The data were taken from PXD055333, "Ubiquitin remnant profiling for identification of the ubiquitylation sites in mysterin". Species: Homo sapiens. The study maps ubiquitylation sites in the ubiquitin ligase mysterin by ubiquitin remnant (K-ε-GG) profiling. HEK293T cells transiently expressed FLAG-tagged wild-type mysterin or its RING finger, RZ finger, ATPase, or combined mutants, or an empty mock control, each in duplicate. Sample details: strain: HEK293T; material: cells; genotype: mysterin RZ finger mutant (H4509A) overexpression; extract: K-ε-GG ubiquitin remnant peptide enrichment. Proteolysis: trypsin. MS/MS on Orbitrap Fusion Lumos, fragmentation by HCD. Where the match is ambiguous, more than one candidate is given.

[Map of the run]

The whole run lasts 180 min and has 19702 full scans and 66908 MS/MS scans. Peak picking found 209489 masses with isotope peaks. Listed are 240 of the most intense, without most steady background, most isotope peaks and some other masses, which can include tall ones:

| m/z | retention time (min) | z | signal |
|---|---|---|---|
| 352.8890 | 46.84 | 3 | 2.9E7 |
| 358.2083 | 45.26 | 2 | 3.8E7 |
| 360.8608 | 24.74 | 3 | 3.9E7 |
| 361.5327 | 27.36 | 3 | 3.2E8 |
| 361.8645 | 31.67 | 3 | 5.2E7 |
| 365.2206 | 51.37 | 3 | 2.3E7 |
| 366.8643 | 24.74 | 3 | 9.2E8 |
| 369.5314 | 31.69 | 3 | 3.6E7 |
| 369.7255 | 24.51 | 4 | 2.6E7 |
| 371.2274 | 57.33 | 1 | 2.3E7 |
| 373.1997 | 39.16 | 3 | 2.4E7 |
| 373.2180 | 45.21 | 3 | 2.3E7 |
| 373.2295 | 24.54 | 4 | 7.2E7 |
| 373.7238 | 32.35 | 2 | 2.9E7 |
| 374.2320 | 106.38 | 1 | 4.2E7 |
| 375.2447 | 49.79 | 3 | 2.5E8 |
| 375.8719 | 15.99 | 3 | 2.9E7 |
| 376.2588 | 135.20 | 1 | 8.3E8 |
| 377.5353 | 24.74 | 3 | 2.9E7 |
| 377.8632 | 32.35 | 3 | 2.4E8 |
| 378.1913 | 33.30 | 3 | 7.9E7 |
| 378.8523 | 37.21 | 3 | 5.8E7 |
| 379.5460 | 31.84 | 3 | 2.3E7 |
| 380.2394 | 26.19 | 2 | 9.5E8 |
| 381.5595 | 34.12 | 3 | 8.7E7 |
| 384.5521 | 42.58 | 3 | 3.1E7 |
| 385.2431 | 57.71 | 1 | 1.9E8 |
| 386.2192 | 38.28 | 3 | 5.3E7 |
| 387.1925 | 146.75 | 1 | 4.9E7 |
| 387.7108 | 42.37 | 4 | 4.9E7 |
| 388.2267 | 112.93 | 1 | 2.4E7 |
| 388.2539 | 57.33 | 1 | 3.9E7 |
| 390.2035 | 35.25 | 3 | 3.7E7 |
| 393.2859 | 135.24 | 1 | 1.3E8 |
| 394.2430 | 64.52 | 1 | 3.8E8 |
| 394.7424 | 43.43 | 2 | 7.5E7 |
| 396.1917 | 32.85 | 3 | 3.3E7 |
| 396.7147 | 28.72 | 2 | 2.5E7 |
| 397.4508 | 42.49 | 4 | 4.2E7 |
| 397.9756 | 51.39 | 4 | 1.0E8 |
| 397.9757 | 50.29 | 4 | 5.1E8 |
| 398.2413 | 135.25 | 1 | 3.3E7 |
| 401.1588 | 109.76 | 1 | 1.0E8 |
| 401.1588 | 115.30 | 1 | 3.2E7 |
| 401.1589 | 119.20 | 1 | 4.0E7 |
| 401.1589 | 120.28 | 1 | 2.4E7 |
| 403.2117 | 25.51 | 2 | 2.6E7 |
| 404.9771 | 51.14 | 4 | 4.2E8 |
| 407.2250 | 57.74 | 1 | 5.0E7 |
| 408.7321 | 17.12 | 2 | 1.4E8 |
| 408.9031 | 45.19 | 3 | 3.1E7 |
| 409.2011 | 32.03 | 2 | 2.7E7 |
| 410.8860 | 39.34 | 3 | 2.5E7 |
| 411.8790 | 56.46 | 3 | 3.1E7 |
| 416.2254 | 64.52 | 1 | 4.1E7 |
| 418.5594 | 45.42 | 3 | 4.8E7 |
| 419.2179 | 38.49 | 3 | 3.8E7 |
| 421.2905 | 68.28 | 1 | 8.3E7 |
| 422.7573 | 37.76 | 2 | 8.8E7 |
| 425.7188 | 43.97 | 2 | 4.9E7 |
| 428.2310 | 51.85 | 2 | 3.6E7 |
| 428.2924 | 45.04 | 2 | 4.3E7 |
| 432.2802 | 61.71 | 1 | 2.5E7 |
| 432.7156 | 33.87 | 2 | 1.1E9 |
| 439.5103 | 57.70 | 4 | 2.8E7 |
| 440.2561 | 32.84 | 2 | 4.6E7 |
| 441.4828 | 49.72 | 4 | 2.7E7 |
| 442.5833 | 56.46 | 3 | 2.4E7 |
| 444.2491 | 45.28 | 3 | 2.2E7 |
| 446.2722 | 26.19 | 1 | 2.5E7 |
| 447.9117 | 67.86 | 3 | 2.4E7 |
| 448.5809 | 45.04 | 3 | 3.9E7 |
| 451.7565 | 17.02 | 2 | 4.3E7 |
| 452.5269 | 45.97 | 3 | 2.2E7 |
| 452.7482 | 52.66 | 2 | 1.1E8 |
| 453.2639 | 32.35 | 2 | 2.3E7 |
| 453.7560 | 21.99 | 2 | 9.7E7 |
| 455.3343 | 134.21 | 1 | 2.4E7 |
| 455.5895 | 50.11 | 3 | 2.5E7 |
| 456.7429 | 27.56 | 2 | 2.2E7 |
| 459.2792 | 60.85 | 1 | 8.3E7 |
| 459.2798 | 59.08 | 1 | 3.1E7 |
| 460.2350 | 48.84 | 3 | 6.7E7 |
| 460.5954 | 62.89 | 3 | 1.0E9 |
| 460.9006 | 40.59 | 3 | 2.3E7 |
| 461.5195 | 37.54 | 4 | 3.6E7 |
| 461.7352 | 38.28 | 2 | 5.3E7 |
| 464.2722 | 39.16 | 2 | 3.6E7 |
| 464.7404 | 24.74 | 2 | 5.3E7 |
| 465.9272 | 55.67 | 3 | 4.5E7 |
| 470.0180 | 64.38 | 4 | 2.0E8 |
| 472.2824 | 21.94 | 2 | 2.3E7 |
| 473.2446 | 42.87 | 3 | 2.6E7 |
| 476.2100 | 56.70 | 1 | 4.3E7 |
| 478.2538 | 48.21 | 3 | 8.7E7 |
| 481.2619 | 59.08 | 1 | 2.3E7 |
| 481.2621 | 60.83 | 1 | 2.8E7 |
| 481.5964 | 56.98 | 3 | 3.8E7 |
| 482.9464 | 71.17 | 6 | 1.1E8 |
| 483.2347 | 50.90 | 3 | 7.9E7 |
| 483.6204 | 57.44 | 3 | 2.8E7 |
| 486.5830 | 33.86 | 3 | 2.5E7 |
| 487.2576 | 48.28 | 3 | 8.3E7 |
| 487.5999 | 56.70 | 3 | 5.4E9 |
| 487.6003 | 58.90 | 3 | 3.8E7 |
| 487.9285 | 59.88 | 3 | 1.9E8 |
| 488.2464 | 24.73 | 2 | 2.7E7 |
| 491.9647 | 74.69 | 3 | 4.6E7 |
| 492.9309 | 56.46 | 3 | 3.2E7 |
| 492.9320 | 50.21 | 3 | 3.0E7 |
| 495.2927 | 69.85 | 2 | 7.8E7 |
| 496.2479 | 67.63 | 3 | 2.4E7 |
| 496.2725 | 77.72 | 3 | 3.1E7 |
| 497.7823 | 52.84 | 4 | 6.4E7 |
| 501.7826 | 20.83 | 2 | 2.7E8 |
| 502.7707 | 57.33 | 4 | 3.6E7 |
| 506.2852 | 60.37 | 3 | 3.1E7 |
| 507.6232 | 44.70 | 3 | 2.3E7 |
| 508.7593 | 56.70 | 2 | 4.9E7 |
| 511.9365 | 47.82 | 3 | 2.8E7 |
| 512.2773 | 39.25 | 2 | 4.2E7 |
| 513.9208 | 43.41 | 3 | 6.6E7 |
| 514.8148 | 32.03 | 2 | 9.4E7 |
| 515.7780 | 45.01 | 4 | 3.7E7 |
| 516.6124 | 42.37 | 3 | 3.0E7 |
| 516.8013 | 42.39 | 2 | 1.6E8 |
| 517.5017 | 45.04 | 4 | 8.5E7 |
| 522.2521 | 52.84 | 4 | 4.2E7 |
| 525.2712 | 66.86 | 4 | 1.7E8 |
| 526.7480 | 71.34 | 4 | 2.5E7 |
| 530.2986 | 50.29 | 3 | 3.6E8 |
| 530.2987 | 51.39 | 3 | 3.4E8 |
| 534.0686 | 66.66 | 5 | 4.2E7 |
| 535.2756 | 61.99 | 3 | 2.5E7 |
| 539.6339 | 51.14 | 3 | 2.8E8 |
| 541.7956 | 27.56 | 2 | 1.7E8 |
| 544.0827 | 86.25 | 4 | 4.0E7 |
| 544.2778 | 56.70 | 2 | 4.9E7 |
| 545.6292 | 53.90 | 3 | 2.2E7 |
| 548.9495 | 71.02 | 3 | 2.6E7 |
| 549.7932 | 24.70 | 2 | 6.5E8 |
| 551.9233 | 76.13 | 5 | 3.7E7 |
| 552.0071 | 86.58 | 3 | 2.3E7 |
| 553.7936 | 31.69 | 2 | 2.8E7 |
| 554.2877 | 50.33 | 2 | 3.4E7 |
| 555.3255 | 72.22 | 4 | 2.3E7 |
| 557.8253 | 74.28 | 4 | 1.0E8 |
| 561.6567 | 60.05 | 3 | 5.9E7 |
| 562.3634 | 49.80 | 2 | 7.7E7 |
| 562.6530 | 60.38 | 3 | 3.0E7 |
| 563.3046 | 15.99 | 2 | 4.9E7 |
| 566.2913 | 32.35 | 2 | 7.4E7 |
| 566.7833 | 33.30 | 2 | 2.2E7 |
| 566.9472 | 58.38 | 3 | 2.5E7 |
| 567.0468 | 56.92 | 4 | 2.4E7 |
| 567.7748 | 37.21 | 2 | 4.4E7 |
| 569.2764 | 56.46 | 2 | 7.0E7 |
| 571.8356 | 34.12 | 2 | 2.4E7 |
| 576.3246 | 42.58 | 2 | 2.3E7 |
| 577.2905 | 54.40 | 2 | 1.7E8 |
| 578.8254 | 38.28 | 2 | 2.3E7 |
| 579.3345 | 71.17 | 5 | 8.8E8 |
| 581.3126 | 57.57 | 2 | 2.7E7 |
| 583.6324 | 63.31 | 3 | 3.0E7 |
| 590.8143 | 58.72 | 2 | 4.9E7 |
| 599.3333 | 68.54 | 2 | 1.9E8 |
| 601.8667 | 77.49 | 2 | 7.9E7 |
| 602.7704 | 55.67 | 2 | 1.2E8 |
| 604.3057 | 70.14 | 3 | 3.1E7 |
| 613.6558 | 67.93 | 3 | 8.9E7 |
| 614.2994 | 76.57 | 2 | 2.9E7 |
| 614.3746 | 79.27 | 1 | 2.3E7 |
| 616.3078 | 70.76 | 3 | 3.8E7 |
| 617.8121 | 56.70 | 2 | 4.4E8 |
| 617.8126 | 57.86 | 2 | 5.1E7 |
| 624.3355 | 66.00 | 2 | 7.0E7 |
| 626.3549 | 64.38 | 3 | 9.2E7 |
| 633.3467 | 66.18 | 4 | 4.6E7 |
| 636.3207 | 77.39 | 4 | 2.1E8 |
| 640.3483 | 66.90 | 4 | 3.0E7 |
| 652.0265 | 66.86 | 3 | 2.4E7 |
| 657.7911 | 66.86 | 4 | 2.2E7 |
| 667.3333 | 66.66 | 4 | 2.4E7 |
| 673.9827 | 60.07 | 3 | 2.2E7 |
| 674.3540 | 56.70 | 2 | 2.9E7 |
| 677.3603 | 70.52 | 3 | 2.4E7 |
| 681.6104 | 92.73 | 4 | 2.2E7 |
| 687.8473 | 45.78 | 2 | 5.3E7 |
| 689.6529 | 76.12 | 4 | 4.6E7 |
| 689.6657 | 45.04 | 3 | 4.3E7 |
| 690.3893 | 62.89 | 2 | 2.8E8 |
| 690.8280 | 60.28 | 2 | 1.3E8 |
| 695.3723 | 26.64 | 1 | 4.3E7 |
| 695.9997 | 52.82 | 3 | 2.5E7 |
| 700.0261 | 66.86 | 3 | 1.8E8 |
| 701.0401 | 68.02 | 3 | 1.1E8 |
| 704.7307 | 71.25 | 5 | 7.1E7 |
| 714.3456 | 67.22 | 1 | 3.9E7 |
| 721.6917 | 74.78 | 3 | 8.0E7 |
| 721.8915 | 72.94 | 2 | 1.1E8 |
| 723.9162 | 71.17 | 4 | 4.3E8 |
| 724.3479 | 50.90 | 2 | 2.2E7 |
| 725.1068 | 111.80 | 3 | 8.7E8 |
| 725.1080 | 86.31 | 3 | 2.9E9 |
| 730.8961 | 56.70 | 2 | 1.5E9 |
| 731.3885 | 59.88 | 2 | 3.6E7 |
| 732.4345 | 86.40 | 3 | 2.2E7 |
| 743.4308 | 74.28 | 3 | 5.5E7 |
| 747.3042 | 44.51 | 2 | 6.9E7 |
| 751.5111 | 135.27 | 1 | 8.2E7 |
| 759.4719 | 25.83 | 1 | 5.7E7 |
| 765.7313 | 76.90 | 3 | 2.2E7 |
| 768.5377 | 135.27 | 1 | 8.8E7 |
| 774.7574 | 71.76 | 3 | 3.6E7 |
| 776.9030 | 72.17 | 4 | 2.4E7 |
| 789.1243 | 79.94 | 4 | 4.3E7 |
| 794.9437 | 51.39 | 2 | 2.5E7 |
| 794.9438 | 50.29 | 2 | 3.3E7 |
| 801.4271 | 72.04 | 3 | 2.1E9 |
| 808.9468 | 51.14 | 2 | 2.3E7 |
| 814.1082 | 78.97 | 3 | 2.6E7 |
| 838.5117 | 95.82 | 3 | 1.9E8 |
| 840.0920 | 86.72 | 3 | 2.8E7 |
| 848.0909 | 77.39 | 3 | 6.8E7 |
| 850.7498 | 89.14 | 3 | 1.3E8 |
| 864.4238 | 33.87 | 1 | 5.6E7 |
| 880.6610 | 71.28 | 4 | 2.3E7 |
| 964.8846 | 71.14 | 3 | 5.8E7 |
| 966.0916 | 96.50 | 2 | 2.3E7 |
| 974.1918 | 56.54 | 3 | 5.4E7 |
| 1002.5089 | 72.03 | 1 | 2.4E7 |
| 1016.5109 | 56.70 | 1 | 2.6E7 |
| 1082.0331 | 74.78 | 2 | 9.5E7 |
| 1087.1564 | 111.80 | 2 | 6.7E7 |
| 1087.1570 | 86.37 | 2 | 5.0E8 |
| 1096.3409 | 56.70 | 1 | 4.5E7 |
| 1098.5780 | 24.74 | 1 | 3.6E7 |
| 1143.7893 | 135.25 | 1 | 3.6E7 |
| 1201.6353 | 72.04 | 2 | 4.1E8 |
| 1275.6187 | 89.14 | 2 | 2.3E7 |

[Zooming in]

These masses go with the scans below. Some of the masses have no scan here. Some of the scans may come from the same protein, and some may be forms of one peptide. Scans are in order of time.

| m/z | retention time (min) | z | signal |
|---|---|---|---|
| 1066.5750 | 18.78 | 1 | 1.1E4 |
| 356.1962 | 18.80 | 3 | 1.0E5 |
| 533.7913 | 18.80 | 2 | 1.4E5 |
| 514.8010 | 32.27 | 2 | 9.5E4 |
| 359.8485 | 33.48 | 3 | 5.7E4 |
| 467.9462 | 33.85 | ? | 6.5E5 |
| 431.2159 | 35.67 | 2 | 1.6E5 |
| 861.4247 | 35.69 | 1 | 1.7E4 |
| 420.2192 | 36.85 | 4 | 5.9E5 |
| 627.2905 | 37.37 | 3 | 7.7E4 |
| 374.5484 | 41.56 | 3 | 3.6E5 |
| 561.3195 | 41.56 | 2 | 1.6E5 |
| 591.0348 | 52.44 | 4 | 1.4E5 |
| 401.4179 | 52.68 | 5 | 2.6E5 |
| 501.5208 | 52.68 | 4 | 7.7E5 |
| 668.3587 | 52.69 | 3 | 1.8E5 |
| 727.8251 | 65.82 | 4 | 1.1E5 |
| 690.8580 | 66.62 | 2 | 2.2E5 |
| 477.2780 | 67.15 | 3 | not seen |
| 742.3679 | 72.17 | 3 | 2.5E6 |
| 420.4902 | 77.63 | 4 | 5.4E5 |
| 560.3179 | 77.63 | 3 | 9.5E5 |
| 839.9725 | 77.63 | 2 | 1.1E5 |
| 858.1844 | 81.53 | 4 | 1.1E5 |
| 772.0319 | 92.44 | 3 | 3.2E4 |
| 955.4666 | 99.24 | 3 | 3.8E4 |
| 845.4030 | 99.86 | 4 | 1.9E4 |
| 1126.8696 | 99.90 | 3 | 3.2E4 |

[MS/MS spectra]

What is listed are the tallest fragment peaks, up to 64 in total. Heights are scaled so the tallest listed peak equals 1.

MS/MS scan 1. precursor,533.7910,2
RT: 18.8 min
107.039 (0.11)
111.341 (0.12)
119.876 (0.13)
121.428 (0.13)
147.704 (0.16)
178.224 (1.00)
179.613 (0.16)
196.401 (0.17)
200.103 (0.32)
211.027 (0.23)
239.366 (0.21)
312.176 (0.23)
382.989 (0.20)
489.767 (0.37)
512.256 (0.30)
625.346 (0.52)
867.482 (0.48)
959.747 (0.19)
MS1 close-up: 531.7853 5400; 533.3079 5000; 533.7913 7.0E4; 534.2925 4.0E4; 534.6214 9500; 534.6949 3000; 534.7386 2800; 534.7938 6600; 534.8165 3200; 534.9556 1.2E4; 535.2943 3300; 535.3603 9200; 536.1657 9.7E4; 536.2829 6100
Assignments: y2 (312.176); y4 (512.256); y5 (625.346); y6 (867.482); b2 (200.103); y7-NH3(2+) (489.767)
Candidates, best first:
- AQK(gg)IAEHR	99%
From: Hsc70-interacting protein (ST13, P50502)

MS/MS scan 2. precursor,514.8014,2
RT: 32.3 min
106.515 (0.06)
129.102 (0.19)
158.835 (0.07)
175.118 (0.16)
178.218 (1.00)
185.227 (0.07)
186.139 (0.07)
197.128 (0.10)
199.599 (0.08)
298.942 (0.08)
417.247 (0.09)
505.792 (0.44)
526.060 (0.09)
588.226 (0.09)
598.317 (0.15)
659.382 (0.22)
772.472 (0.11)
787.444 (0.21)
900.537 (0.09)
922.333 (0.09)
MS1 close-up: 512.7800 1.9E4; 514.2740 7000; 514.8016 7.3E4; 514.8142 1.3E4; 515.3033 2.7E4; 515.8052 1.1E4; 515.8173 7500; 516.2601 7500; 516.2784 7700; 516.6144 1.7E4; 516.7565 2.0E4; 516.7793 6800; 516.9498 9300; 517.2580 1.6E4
Assignments: y1 (175.118); y5 (659.382); y6 (787.444); y7 (900.537); precursor-H2O(2+) (505.792)
Candidates, best first:
- QLQAERKR	85%
From: Splicing factor, suppressor of white-apricot homolog (SFSWAP, Q12872)

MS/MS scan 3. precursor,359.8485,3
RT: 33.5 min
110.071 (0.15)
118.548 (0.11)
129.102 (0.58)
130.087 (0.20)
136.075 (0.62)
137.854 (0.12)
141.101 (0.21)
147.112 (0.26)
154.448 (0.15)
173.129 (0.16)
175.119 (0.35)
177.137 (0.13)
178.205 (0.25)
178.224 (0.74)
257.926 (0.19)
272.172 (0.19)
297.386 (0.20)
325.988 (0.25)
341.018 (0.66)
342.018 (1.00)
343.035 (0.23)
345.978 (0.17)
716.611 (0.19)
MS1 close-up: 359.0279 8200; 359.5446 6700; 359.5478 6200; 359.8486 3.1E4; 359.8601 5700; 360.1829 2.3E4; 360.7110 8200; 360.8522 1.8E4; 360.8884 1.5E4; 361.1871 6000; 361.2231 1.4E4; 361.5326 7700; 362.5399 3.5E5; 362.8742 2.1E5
Assignments: nothing assigned
Candidates, best first: no reliable match

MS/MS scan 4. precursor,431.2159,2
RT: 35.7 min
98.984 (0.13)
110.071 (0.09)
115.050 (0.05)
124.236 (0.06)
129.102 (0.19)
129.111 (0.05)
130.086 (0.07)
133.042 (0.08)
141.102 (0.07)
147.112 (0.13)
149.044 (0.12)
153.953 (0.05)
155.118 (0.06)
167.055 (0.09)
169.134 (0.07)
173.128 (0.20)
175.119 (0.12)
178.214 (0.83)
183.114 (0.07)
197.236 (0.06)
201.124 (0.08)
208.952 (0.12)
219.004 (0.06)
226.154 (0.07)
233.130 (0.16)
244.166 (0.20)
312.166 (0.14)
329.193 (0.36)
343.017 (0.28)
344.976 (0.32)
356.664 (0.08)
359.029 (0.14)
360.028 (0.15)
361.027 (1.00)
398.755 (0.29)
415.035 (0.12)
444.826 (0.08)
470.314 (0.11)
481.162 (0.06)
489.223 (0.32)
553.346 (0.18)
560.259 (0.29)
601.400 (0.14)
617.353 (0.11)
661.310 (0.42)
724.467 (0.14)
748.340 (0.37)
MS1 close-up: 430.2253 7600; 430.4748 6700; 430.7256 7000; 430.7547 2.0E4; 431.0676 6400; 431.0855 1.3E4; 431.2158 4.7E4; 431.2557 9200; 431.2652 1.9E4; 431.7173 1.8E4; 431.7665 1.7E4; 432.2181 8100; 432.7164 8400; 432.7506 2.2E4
Assignments: y1 (175.119); y3 (329.193); y4 (489.223); y5 (560.259); y6 (661.310); y7 (748.340); b2 (201.124); y3-NH3 (312.166); b2-H2O (183.114); a2 (173.128); immonium C(cam) (133.042)
Candidates, best first:
- LSTAC(cam)PGR	99%
From: Exportin-2 (CSE1L, P55060)

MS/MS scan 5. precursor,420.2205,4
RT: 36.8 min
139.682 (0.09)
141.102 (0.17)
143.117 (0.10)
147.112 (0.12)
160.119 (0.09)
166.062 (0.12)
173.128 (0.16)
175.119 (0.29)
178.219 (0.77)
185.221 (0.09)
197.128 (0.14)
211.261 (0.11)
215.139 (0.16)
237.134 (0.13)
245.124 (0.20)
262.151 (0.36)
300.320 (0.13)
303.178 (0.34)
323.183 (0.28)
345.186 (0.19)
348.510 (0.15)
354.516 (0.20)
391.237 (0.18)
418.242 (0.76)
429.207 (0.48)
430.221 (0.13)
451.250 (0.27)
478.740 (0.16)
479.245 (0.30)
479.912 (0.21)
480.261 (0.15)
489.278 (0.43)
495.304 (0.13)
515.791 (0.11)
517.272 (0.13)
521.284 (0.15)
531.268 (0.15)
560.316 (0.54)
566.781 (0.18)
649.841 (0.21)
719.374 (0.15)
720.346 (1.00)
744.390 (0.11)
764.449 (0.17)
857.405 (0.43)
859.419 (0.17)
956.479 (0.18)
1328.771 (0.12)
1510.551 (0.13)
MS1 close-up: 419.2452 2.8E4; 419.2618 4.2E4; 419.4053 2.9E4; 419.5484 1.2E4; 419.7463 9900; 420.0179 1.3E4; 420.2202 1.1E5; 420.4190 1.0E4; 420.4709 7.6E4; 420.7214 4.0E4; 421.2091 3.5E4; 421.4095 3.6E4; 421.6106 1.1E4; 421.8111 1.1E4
Assignments: y1 (175.119); y2 (262.151); y4 (418.242); y5 (489.278); y6 (560.316); y7 (720.346); y8 (857.405); y8(2+) (429.207); y9 (956.479); y9(2+) (478.740); y13(2+) (649.841); y14(3+) (479.245); y2-NH3 (245.124); TL-H2O internal (197.128); TL internal (215.139); VH internal (237.134)
Candidates, best first:
- K(gg)HGATLVHC(cam)AAGVSR	99%
From: Dual specificity protein phosphatase 14 (DUSP14, O95147)

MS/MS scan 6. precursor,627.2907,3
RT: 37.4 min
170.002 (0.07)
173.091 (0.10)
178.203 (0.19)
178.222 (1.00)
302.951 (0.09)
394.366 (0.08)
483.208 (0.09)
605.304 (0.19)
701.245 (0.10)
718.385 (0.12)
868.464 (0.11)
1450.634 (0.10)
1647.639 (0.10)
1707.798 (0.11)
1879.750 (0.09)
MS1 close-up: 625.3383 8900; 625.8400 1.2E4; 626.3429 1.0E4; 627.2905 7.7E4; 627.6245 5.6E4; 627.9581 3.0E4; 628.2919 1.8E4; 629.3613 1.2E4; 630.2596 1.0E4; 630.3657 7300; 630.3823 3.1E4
Assignments: y5 (605.304); y6 (718.385); y13 (1707.798); b2 (173.091)
Candidates, best first:
- TAEQSC(cam)DQK(gg)LTNTNR	60%
From: E3 ubiquitin-protein ligase UHRF1 (UHRF1, Q96T88), if the peptide is right

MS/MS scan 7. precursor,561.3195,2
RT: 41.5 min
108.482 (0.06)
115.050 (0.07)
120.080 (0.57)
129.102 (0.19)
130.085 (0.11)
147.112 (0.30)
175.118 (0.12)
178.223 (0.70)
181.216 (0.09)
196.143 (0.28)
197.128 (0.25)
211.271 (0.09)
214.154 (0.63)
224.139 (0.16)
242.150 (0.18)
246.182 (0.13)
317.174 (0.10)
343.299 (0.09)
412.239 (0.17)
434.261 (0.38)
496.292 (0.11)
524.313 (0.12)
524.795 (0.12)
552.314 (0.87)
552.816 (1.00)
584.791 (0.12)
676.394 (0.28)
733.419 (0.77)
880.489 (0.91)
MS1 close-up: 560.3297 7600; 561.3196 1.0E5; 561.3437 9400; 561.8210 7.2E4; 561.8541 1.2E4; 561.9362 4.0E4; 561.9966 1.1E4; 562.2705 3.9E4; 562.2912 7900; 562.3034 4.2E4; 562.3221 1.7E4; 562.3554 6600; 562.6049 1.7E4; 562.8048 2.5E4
Assignments: y1 (147.112); y2 (246.182); y4 (434.261); y5 (676.394); y6 (733.419); y7 (880.489); b2 (242.150); y1-H2O (129.102); y1-NH3 (130.085); b2-H2O (224.139); a2 (214.154); precursor-H2O(2+) (552.314); immonium F (120.080); precursor-H2O(2+) iso1 (552.816)
Candidates, best first:
- QLFGK(gg)STVK	99%
From: Dual specificity protein phosphatase 14 (DUSP14, O95147)

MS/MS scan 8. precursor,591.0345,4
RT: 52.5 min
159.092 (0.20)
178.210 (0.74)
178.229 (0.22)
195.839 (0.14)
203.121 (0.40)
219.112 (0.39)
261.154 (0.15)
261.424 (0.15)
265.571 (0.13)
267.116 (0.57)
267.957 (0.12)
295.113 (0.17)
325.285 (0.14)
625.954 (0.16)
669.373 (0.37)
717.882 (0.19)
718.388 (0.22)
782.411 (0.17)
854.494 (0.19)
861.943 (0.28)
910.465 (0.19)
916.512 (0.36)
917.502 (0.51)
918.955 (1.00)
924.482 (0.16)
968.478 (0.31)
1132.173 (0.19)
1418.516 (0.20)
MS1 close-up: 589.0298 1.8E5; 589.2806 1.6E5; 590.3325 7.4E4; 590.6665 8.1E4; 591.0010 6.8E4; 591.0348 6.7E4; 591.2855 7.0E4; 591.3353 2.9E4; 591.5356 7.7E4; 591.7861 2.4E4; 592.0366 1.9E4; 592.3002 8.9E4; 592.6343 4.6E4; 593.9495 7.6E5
Assignments: y1 (261.154); y11(2+) (717.882); y12(2+) (782.411); y15(2+) (918.955); y16(2+) (968.478); b2 (295.113); a2 (267.116); y11(2+) iso1 (718.388)
Candidates, best first:
- YMMVDSAEDQKIHRPMAPK(gg)	65%
- YMMVDSAEDQK(gg)IHRPMAPK	25%
The peaks do not settle the modification site.
From: CUE domain-containing protein 2 (CUEDC2, Q9H467)

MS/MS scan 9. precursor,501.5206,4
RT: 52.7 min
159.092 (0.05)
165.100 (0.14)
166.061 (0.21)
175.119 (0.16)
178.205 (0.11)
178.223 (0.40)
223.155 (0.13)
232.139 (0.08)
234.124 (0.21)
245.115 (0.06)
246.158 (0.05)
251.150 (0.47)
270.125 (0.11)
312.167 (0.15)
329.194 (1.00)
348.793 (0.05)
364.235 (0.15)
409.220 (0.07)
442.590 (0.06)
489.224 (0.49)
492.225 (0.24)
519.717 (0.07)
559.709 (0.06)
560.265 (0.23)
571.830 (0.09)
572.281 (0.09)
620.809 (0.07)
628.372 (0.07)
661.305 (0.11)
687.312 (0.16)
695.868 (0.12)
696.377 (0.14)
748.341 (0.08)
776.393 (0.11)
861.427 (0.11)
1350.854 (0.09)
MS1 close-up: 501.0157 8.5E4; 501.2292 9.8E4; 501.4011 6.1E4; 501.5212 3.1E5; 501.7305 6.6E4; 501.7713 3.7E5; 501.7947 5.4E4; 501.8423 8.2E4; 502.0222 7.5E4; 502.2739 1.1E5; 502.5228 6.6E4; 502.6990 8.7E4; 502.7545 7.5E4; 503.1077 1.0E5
Relative to scan 4, this peptide measures about 1141.64 Da heavier. Recurring here: scan 4's y1, y3, y4, y5, y6 and y7.
Assignments: y1 (175.119); y2 (232.139); y3 (329.194); y3(2+) (165.100); y4 (489.224); y4(2+) (245.115); y5 (560.265); y6 (661.305); y7 (748.341); y8 (861.427); y10(2+) (620.809); b2 (251.150); b3 (364.235); b9(2+) (571.830); b10(2+) (628.372); y3-NH3 (312.167); y13-NH3(2+) (776.393); a2 (223.155)
Candidates, best first:
- IHLAQSLHK(gg)LSTAC(cam)PGR	99%
From: Exportin-2 (CSE1L, P55060)

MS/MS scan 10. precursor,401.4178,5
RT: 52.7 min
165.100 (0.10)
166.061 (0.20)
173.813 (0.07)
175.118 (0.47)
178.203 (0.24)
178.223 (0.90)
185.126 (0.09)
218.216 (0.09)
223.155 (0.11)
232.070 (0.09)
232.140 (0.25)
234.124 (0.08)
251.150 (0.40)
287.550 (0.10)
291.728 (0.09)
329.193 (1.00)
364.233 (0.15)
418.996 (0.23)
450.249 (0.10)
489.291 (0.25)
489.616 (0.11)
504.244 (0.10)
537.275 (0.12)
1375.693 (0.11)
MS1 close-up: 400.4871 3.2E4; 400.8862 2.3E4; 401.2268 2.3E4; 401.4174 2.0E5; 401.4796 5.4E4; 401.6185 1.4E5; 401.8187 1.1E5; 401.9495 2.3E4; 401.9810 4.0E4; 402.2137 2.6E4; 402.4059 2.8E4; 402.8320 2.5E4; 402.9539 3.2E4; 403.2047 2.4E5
Same neutral mass as scan 9, at another charge and at about the same time. The peaks in common include that scan's b2, b3, y1, y2, y3 and y3(2+).
Assignments: y1 (175.118); y2 (232.140); y3 (329.193); y3(2+) (165.100); b2 (251.150); b3 (364.233); a2 (223.155); LA internal (185.126)
Candidates, best first:
- IHLAQSLHK(gg)LSTAC(cam)PGR	90%
From: Exportin-2 (CSE1L, P55060)

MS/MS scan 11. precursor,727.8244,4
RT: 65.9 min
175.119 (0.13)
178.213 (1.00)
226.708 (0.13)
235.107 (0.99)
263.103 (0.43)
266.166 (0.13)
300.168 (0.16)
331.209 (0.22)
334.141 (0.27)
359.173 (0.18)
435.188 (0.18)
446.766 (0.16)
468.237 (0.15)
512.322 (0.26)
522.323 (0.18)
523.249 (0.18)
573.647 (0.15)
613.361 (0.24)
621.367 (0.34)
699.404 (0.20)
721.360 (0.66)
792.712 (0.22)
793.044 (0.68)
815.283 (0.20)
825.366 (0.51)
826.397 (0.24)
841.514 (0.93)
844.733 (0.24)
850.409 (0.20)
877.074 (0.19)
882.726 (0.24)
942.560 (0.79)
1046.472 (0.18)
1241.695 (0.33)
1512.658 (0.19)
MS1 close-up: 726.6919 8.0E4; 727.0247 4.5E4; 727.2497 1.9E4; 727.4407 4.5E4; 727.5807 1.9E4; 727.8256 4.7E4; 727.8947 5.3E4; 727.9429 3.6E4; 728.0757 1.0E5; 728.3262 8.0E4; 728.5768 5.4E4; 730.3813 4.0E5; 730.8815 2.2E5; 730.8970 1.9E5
Assignments: nothing assigned
Candidates, best first: unidentified

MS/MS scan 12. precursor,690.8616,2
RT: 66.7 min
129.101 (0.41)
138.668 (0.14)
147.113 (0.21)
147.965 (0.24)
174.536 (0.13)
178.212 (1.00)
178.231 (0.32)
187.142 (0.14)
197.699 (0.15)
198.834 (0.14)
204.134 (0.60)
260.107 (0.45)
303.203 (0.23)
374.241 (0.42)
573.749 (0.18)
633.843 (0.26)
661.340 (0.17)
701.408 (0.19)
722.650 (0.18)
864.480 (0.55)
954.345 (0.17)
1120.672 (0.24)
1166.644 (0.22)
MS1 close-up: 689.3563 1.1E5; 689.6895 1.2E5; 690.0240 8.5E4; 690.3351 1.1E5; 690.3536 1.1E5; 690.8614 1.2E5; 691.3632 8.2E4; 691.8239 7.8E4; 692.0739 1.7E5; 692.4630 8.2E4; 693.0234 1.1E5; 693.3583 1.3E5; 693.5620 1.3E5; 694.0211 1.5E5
Assignments: y1 (147.113); y2 (204.134); y3 (303.203); y4 (374.241); y7 (701.408); y8 (864.480); y1-H2O (129.101)
Candidates, best first:
- (pyro)-QYK(gg)YDLVAVGK	99%
From: GPI-anchor transamidase component GPAA1 (GPAA1, O43292)

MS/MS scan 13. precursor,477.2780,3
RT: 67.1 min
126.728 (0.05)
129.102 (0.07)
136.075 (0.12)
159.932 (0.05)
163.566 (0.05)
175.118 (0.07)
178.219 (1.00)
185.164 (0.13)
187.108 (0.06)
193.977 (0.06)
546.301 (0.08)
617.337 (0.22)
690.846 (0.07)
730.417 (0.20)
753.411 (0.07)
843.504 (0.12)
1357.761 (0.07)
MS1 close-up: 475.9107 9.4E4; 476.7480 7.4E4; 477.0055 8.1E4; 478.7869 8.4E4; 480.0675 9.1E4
Assignments: y1 (175.118); y3 (546.301); y4 (617.337); y5 (730.417); y6 (843.504); a2 (185.164)
Candidates, best first:
- LVGMSVLLAK(gg)ER	90%
From: Vacuolar protein-sorting-associated protein 36 (VPS36, Q86VN1)

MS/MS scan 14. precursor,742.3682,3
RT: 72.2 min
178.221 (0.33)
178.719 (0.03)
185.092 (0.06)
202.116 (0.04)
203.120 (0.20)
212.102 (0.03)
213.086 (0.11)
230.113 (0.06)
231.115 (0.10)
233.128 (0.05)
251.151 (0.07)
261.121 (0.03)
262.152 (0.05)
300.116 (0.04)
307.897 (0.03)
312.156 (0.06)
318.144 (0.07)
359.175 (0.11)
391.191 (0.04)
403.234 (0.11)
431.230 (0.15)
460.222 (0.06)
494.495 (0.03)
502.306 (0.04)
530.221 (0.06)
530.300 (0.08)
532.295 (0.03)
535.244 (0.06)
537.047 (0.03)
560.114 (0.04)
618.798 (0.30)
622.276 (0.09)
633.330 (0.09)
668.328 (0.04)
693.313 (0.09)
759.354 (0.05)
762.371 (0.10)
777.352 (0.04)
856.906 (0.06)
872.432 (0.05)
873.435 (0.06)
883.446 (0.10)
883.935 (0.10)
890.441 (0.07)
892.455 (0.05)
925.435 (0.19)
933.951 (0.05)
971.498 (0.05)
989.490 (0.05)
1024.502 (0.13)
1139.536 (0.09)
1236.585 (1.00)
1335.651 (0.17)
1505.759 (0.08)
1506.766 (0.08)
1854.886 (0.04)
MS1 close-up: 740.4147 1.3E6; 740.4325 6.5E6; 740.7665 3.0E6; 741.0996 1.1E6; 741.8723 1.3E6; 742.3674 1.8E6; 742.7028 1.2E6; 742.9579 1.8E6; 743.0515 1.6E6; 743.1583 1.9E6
Assignments: y2 (262.152); y3 (391.191); y4 (633.330); y5 (762.371); y6 (925.435); y7 (1024.502); y8 (1139.536); y9 (1236.585); y9(2+) (618.798); y10 (1335.651); y10(2+) (668.328); y12 (1505.759); y14(2+) (883.446); b2 (231.115); b3 (359.175); b4 (460.222); b7 (777.352); b8 (890.441); y16-NH3(2+) (989.490); b7-H2O (759.354); b8-H2O (872.432); b9-H2O (971.498); a2 (203.120); PD-CO internal (185.092); QT-CO internal (202.116); QT-H2O internal (212.102); PD internal (213.086); QT internal (230.113); PY-CO internal (233.128); PY internal (261.121); VPD internal (312.156); PYG internal (318.144); PYGI internal (431.230); PYGIV internal (530.300); b8-H2O iso1 (873.435); y12 iso1 (1506.766)
Candidates, best first:
- MVQTPYGIVPDVYEK(gg)ESR	99%
From: Dual specificity protein phosphatase 14 (DUSP14, O95147)

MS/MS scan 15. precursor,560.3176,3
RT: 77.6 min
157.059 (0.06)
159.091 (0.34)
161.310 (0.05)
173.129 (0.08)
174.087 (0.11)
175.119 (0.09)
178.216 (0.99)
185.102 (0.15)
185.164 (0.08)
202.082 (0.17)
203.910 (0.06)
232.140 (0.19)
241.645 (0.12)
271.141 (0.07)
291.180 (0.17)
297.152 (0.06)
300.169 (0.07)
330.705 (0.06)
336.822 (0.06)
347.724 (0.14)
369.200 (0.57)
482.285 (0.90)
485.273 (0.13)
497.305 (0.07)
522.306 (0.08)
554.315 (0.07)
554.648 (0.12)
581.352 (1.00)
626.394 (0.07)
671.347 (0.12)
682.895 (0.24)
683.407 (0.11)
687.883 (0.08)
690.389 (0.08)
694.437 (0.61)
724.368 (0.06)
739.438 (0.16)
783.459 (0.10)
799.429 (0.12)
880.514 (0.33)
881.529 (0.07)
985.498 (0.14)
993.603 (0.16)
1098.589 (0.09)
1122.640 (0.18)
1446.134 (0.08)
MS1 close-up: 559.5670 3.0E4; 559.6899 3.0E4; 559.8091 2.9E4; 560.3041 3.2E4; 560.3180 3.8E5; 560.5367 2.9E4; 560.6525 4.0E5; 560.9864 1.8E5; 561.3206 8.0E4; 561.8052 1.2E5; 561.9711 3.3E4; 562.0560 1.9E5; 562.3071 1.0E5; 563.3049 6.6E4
Assignments: y1 (175.119); y2 (232.140); y3 (369.200); y3(2+) (185.102); y4 (482.285); y4(2+) (241.645); y5 (581.352); y5(2+) (291.180); y6 (694.437); y6(2+) (347.724); y7 (880.514); y8 (993.603); y8(2+) (497.305); y9 (1122.640); y10(2+) (682.895); y11(2+) (739.438); y12(3+) (522.306); b2 (202.082); b6 (799.429); b7 (985.498); b8 (1098.589); b3-H2O (297.152); a2 (174.087); precursor-H2O(3+) (554.315); precursor-NH3(3+) (554.648); LW internal (300.169); LK(gg)E internal (485.273); K(gg)ELW internal (671.347); immonium W (159.091)
Candidates, best first:
- NSLK(gg)ELWLVIHGR	99%
From: Cytochrome b5 type B (CYB5B, O43169)

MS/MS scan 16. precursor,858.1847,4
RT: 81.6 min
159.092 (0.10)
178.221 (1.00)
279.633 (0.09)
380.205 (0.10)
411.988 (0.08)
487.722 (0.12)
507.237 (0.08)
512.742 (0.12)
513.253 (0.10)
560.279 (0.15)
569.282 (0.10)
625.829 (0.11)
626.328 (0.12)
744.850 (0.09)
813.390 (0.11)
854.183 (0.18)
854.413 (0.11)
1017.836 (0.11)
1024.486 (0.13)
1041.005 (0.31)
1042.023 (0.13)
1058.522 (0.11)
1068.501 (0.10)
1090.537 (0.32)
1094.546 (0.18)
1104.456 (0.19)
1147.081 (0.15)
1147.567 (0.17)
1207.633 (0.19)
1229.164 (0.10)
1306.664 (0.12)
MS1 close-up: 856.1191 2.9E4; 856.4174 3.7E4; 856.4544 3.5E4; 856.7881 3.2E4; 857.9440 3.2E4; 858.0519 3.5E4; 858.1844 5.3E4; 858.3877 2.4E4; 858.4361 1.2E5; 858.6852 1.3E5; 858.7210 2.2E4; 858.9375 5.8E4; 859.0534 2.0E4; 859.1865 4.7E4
Assignments: y8(2+) (487.722); y18(2+) (1041.005); y19(2+) (1090.537); y20(2+) (1147.081); b2 (380.205); b10 (1024.486); b10(2+) (512.742); b11(2+) (569.282); b12(2+) (625.829); b11-H2O(2+) (560.279); b12(2+) iso1 (626.328)
Candidates, best first:
- HK(gg)LGGGSGESILVSQLQHGLTLEFEHSDSPR	60%
From: Integrator complex subunit 2 (INTS2, Q9H0H0), if the peptide is right

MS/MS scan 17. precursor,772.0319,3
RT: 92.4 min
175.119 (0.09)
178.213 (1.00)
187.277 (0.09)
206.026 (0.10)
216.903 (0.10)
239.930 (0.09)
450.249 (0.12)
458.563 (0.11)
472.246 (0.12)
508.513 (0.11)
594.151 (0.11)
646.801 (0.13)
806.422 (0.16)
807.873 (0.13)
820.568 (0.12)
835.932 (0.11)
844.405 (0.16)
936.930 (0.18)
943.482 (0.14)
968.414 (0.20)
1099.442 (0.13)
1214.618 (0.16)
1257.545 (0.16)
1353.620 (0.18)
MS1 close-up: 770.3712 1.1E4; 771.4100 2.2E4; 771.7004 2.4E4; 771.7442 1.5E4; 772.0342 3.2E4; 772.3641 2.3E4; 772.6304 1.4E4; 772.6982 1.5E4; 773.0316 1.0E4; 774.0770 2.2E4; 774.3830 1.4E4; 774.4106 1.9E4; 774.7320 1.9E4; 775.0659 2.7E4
Assignments: y1 (175.119); y3 (450.249); y7 (968.414); y8 (1099.442); y10 (1257.545); b7 (844.405); b8 (943.482); b8(2+) (472.246); b11 (1214.618)
Candidates, best first:
- K(gg)TLNASDVLSAMEEMEFQR as its M+1 isotope	90%
From: DNA polymerase epsilon subunit 3 (POLE3, Q9NRF9)

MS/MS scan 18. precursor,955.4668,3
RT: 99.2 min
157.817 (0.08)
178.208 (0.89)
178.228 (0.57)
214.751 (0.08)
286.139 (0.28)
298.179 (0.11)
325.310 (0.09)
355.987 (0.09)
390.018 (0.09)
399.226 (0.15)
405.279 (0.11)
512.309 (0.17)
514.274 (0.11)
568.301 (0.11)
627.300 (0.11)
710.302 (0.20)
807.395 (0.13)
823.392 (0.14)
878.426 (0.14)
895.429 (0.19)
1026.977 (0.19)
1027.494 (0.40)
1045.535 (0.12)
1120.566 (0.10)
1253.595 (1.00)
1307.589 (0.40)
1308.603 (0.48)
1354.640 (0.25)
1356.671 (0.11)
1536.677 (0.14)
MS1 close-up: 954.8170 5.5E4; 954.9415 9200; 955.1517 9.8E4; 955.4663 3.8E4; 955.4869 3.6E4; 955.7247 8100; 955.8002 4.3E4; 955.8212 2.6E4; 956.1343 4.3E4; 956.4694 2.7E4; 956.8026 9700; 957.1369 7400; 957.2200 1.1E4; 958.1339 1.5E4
Assignments: y6 (807.395); y7 (878.426); y10 (1253.595); y10(2+) (627.300); y11 (1354.640); b3-H2O (298.179)
Candidates, best first:
- ITTYVSFPLELDMTPFMASSK(gg)ESR	60%
From: Ubiquitin carboxyl-terminal hydrolase 22 (USP22, Q9UPT9), if the peptide is right

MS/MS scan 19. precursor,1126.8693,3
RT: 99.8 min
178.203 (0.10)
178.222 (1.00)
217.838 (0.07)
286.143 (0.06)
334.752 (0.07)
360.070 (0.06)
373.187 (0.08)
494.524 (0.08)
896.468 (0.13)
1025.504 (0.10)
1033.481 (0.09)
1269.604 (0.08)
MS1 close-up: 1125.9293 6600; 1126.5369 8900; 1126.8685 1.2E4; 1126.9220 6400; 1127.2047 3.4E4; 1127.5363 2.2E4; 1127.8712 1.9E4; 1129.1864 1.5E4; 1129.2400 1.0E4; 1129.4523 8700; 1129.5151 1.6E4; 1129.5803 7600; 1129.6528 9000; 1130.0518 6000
Assignments: y8 (896.468); y9 (1025.504); b3 (286.143)
Candidates, best first:
- GDLEEAVQMLVEGK(gg)EEGPAAWEGPNQDLPR	60%
From: CUE domain-containing protein 2 (CUEDC2, Q9H467), if the peptide is right

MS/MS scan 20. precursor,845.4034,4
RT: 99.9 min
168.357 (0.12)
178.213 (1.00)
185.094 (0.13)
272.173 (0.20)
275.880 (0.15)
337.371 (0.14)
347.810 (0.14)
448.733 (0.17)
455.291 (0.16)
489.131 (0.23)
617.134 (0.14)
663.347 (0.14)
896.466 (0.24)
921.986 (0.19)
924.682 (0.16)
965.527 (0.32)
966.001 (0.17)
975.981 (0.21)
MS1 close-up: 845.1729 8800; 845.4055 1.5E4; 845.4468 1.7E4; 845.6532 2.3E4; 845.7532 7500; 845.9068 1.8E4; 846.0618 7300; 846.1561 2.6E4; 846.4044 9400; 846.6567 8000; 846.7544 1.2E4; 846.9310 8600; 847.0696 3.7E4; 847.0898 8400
Assignments: y2 (272.173); y8 (896.466); y8(2+) (448.733)
Candidates, best first:
- GDLEEAVQMLVEGK(gg)EEGPAAWEGPNQDLPR	60%
From: CUE domain-containing protein 2 (CUEDC2, Q9H467), if the peptide is right

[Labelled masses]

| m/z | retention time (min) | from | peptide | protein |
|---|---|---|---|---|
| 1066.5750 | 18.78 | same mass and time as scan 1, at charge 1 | AQK(gg)IAEHR | ST13 |
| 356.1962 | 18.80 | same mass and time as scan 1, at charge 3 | AQK(gg)IAEHR | ST13 |
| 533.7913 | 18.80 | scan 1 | AQK(gg)IAEHR | ST13 |
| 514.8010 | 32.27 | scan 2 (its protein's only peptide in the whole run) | QLQAERKR | SFSWAP (rests on one peptide) |
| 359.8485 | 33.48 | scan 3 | unknown | - |
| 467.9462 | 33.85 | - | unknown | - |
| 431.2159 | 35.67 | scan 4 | LSTAC(cam)PGR | CSE1L |
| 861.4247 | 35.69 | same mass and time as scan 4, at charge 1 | LSTAC(cam)PGR | CSE1L |
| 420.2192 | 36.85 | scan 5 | K(gg)HGATLVHC(cam)AAGVSR | DUSP14 |
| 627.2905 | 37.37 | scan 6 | TAEQSC(cam)DQK(gg)LTNTNR (uncertain) | UHRF1, if the peptide is right |
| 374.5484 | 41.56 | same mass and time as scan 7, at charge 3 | QLFGK(gg)STVK | DUSP14 |
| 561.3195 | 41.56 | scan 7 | QLFGK(gg)STVK | DUSP14 |
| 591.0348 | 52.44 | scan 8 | YMMVDSAEDQKIHRPMAPK(gg) (site uncertain) | CUEDC2 |
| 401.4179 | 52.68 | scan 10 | IHLAQSLHK(gg)LSTAC(cam)PGR | CSE1L |
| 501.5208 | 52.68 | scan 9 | IHLAQSLHK(gg)LSTAC(cam)PGR | CSE1L |
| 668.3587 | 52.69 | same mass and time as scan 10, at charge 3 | IHLAQSLHK(gg)LSTAC(cam)PGR | CSE1L |
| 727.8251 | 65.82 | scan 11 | unknown | - |
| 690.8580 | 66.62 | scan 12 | (pyro)-QYK(gg)YDLVAVGK | GPAA1 |
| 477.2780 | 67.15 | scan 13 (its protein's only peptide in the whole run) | LVGMSVLLAK(gg)ER | VPS36 (rests on one peptide) |
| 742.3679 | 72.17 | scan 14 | MVQTPYGIVPDVYEK(gg)ESR | DUSP14 |
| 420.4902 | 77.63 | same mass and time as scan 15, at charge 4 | NSLK(gg)ELWLVIHGR | CYB5B |
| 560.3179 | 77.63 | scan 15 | NSLK(gg)ELWLVIHGR | CYB5B |
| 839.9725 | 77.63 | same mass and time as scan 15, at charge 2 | NSLK(gg)ELWLVIHGR | CYB5B |
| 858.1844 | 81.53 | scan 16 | HK(gg)LGGGSGESILVSQLQHGLTLEFEHSDSPR (uncertain) | INTS2, if the peptide is right |
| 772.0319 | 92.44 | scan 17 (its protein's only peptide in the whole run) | K(gg)TLNASDVLSAMEEMEFQR as its M+1 isotope | POLE3 (rests on one peptide) |
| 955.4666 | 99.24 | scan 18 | ITTYVSFPLELDMTPFMASSK(gg)ESR (uncertain) | USP22, if the peptide is right |
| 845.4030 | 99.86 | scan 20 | GDLEEAVQMLVEGK(gg)EEGPAAWEGPNQDLPR (uncertain) | CUEDC2, if the peptide is right |
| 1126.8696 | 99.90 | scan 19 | GDLEEAVQMLVEGK(gg)EEGPAAWEGPNQDLPR (uncertain) | CUEDC2, if the peptide is right |

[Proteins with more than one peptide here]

- Scans 4, 9 and 10: 2 peptides of Exportin-2 (CSE1L, P55060). These scans cover residues 926-942 of its 971 residues.
- Scans 5, 7 and 14: 3 peptides of Dual specificity protein phosphatase 14 (DUSP14, O95147). These scans cover residues 103-117 and 164-190 of its 198 residues.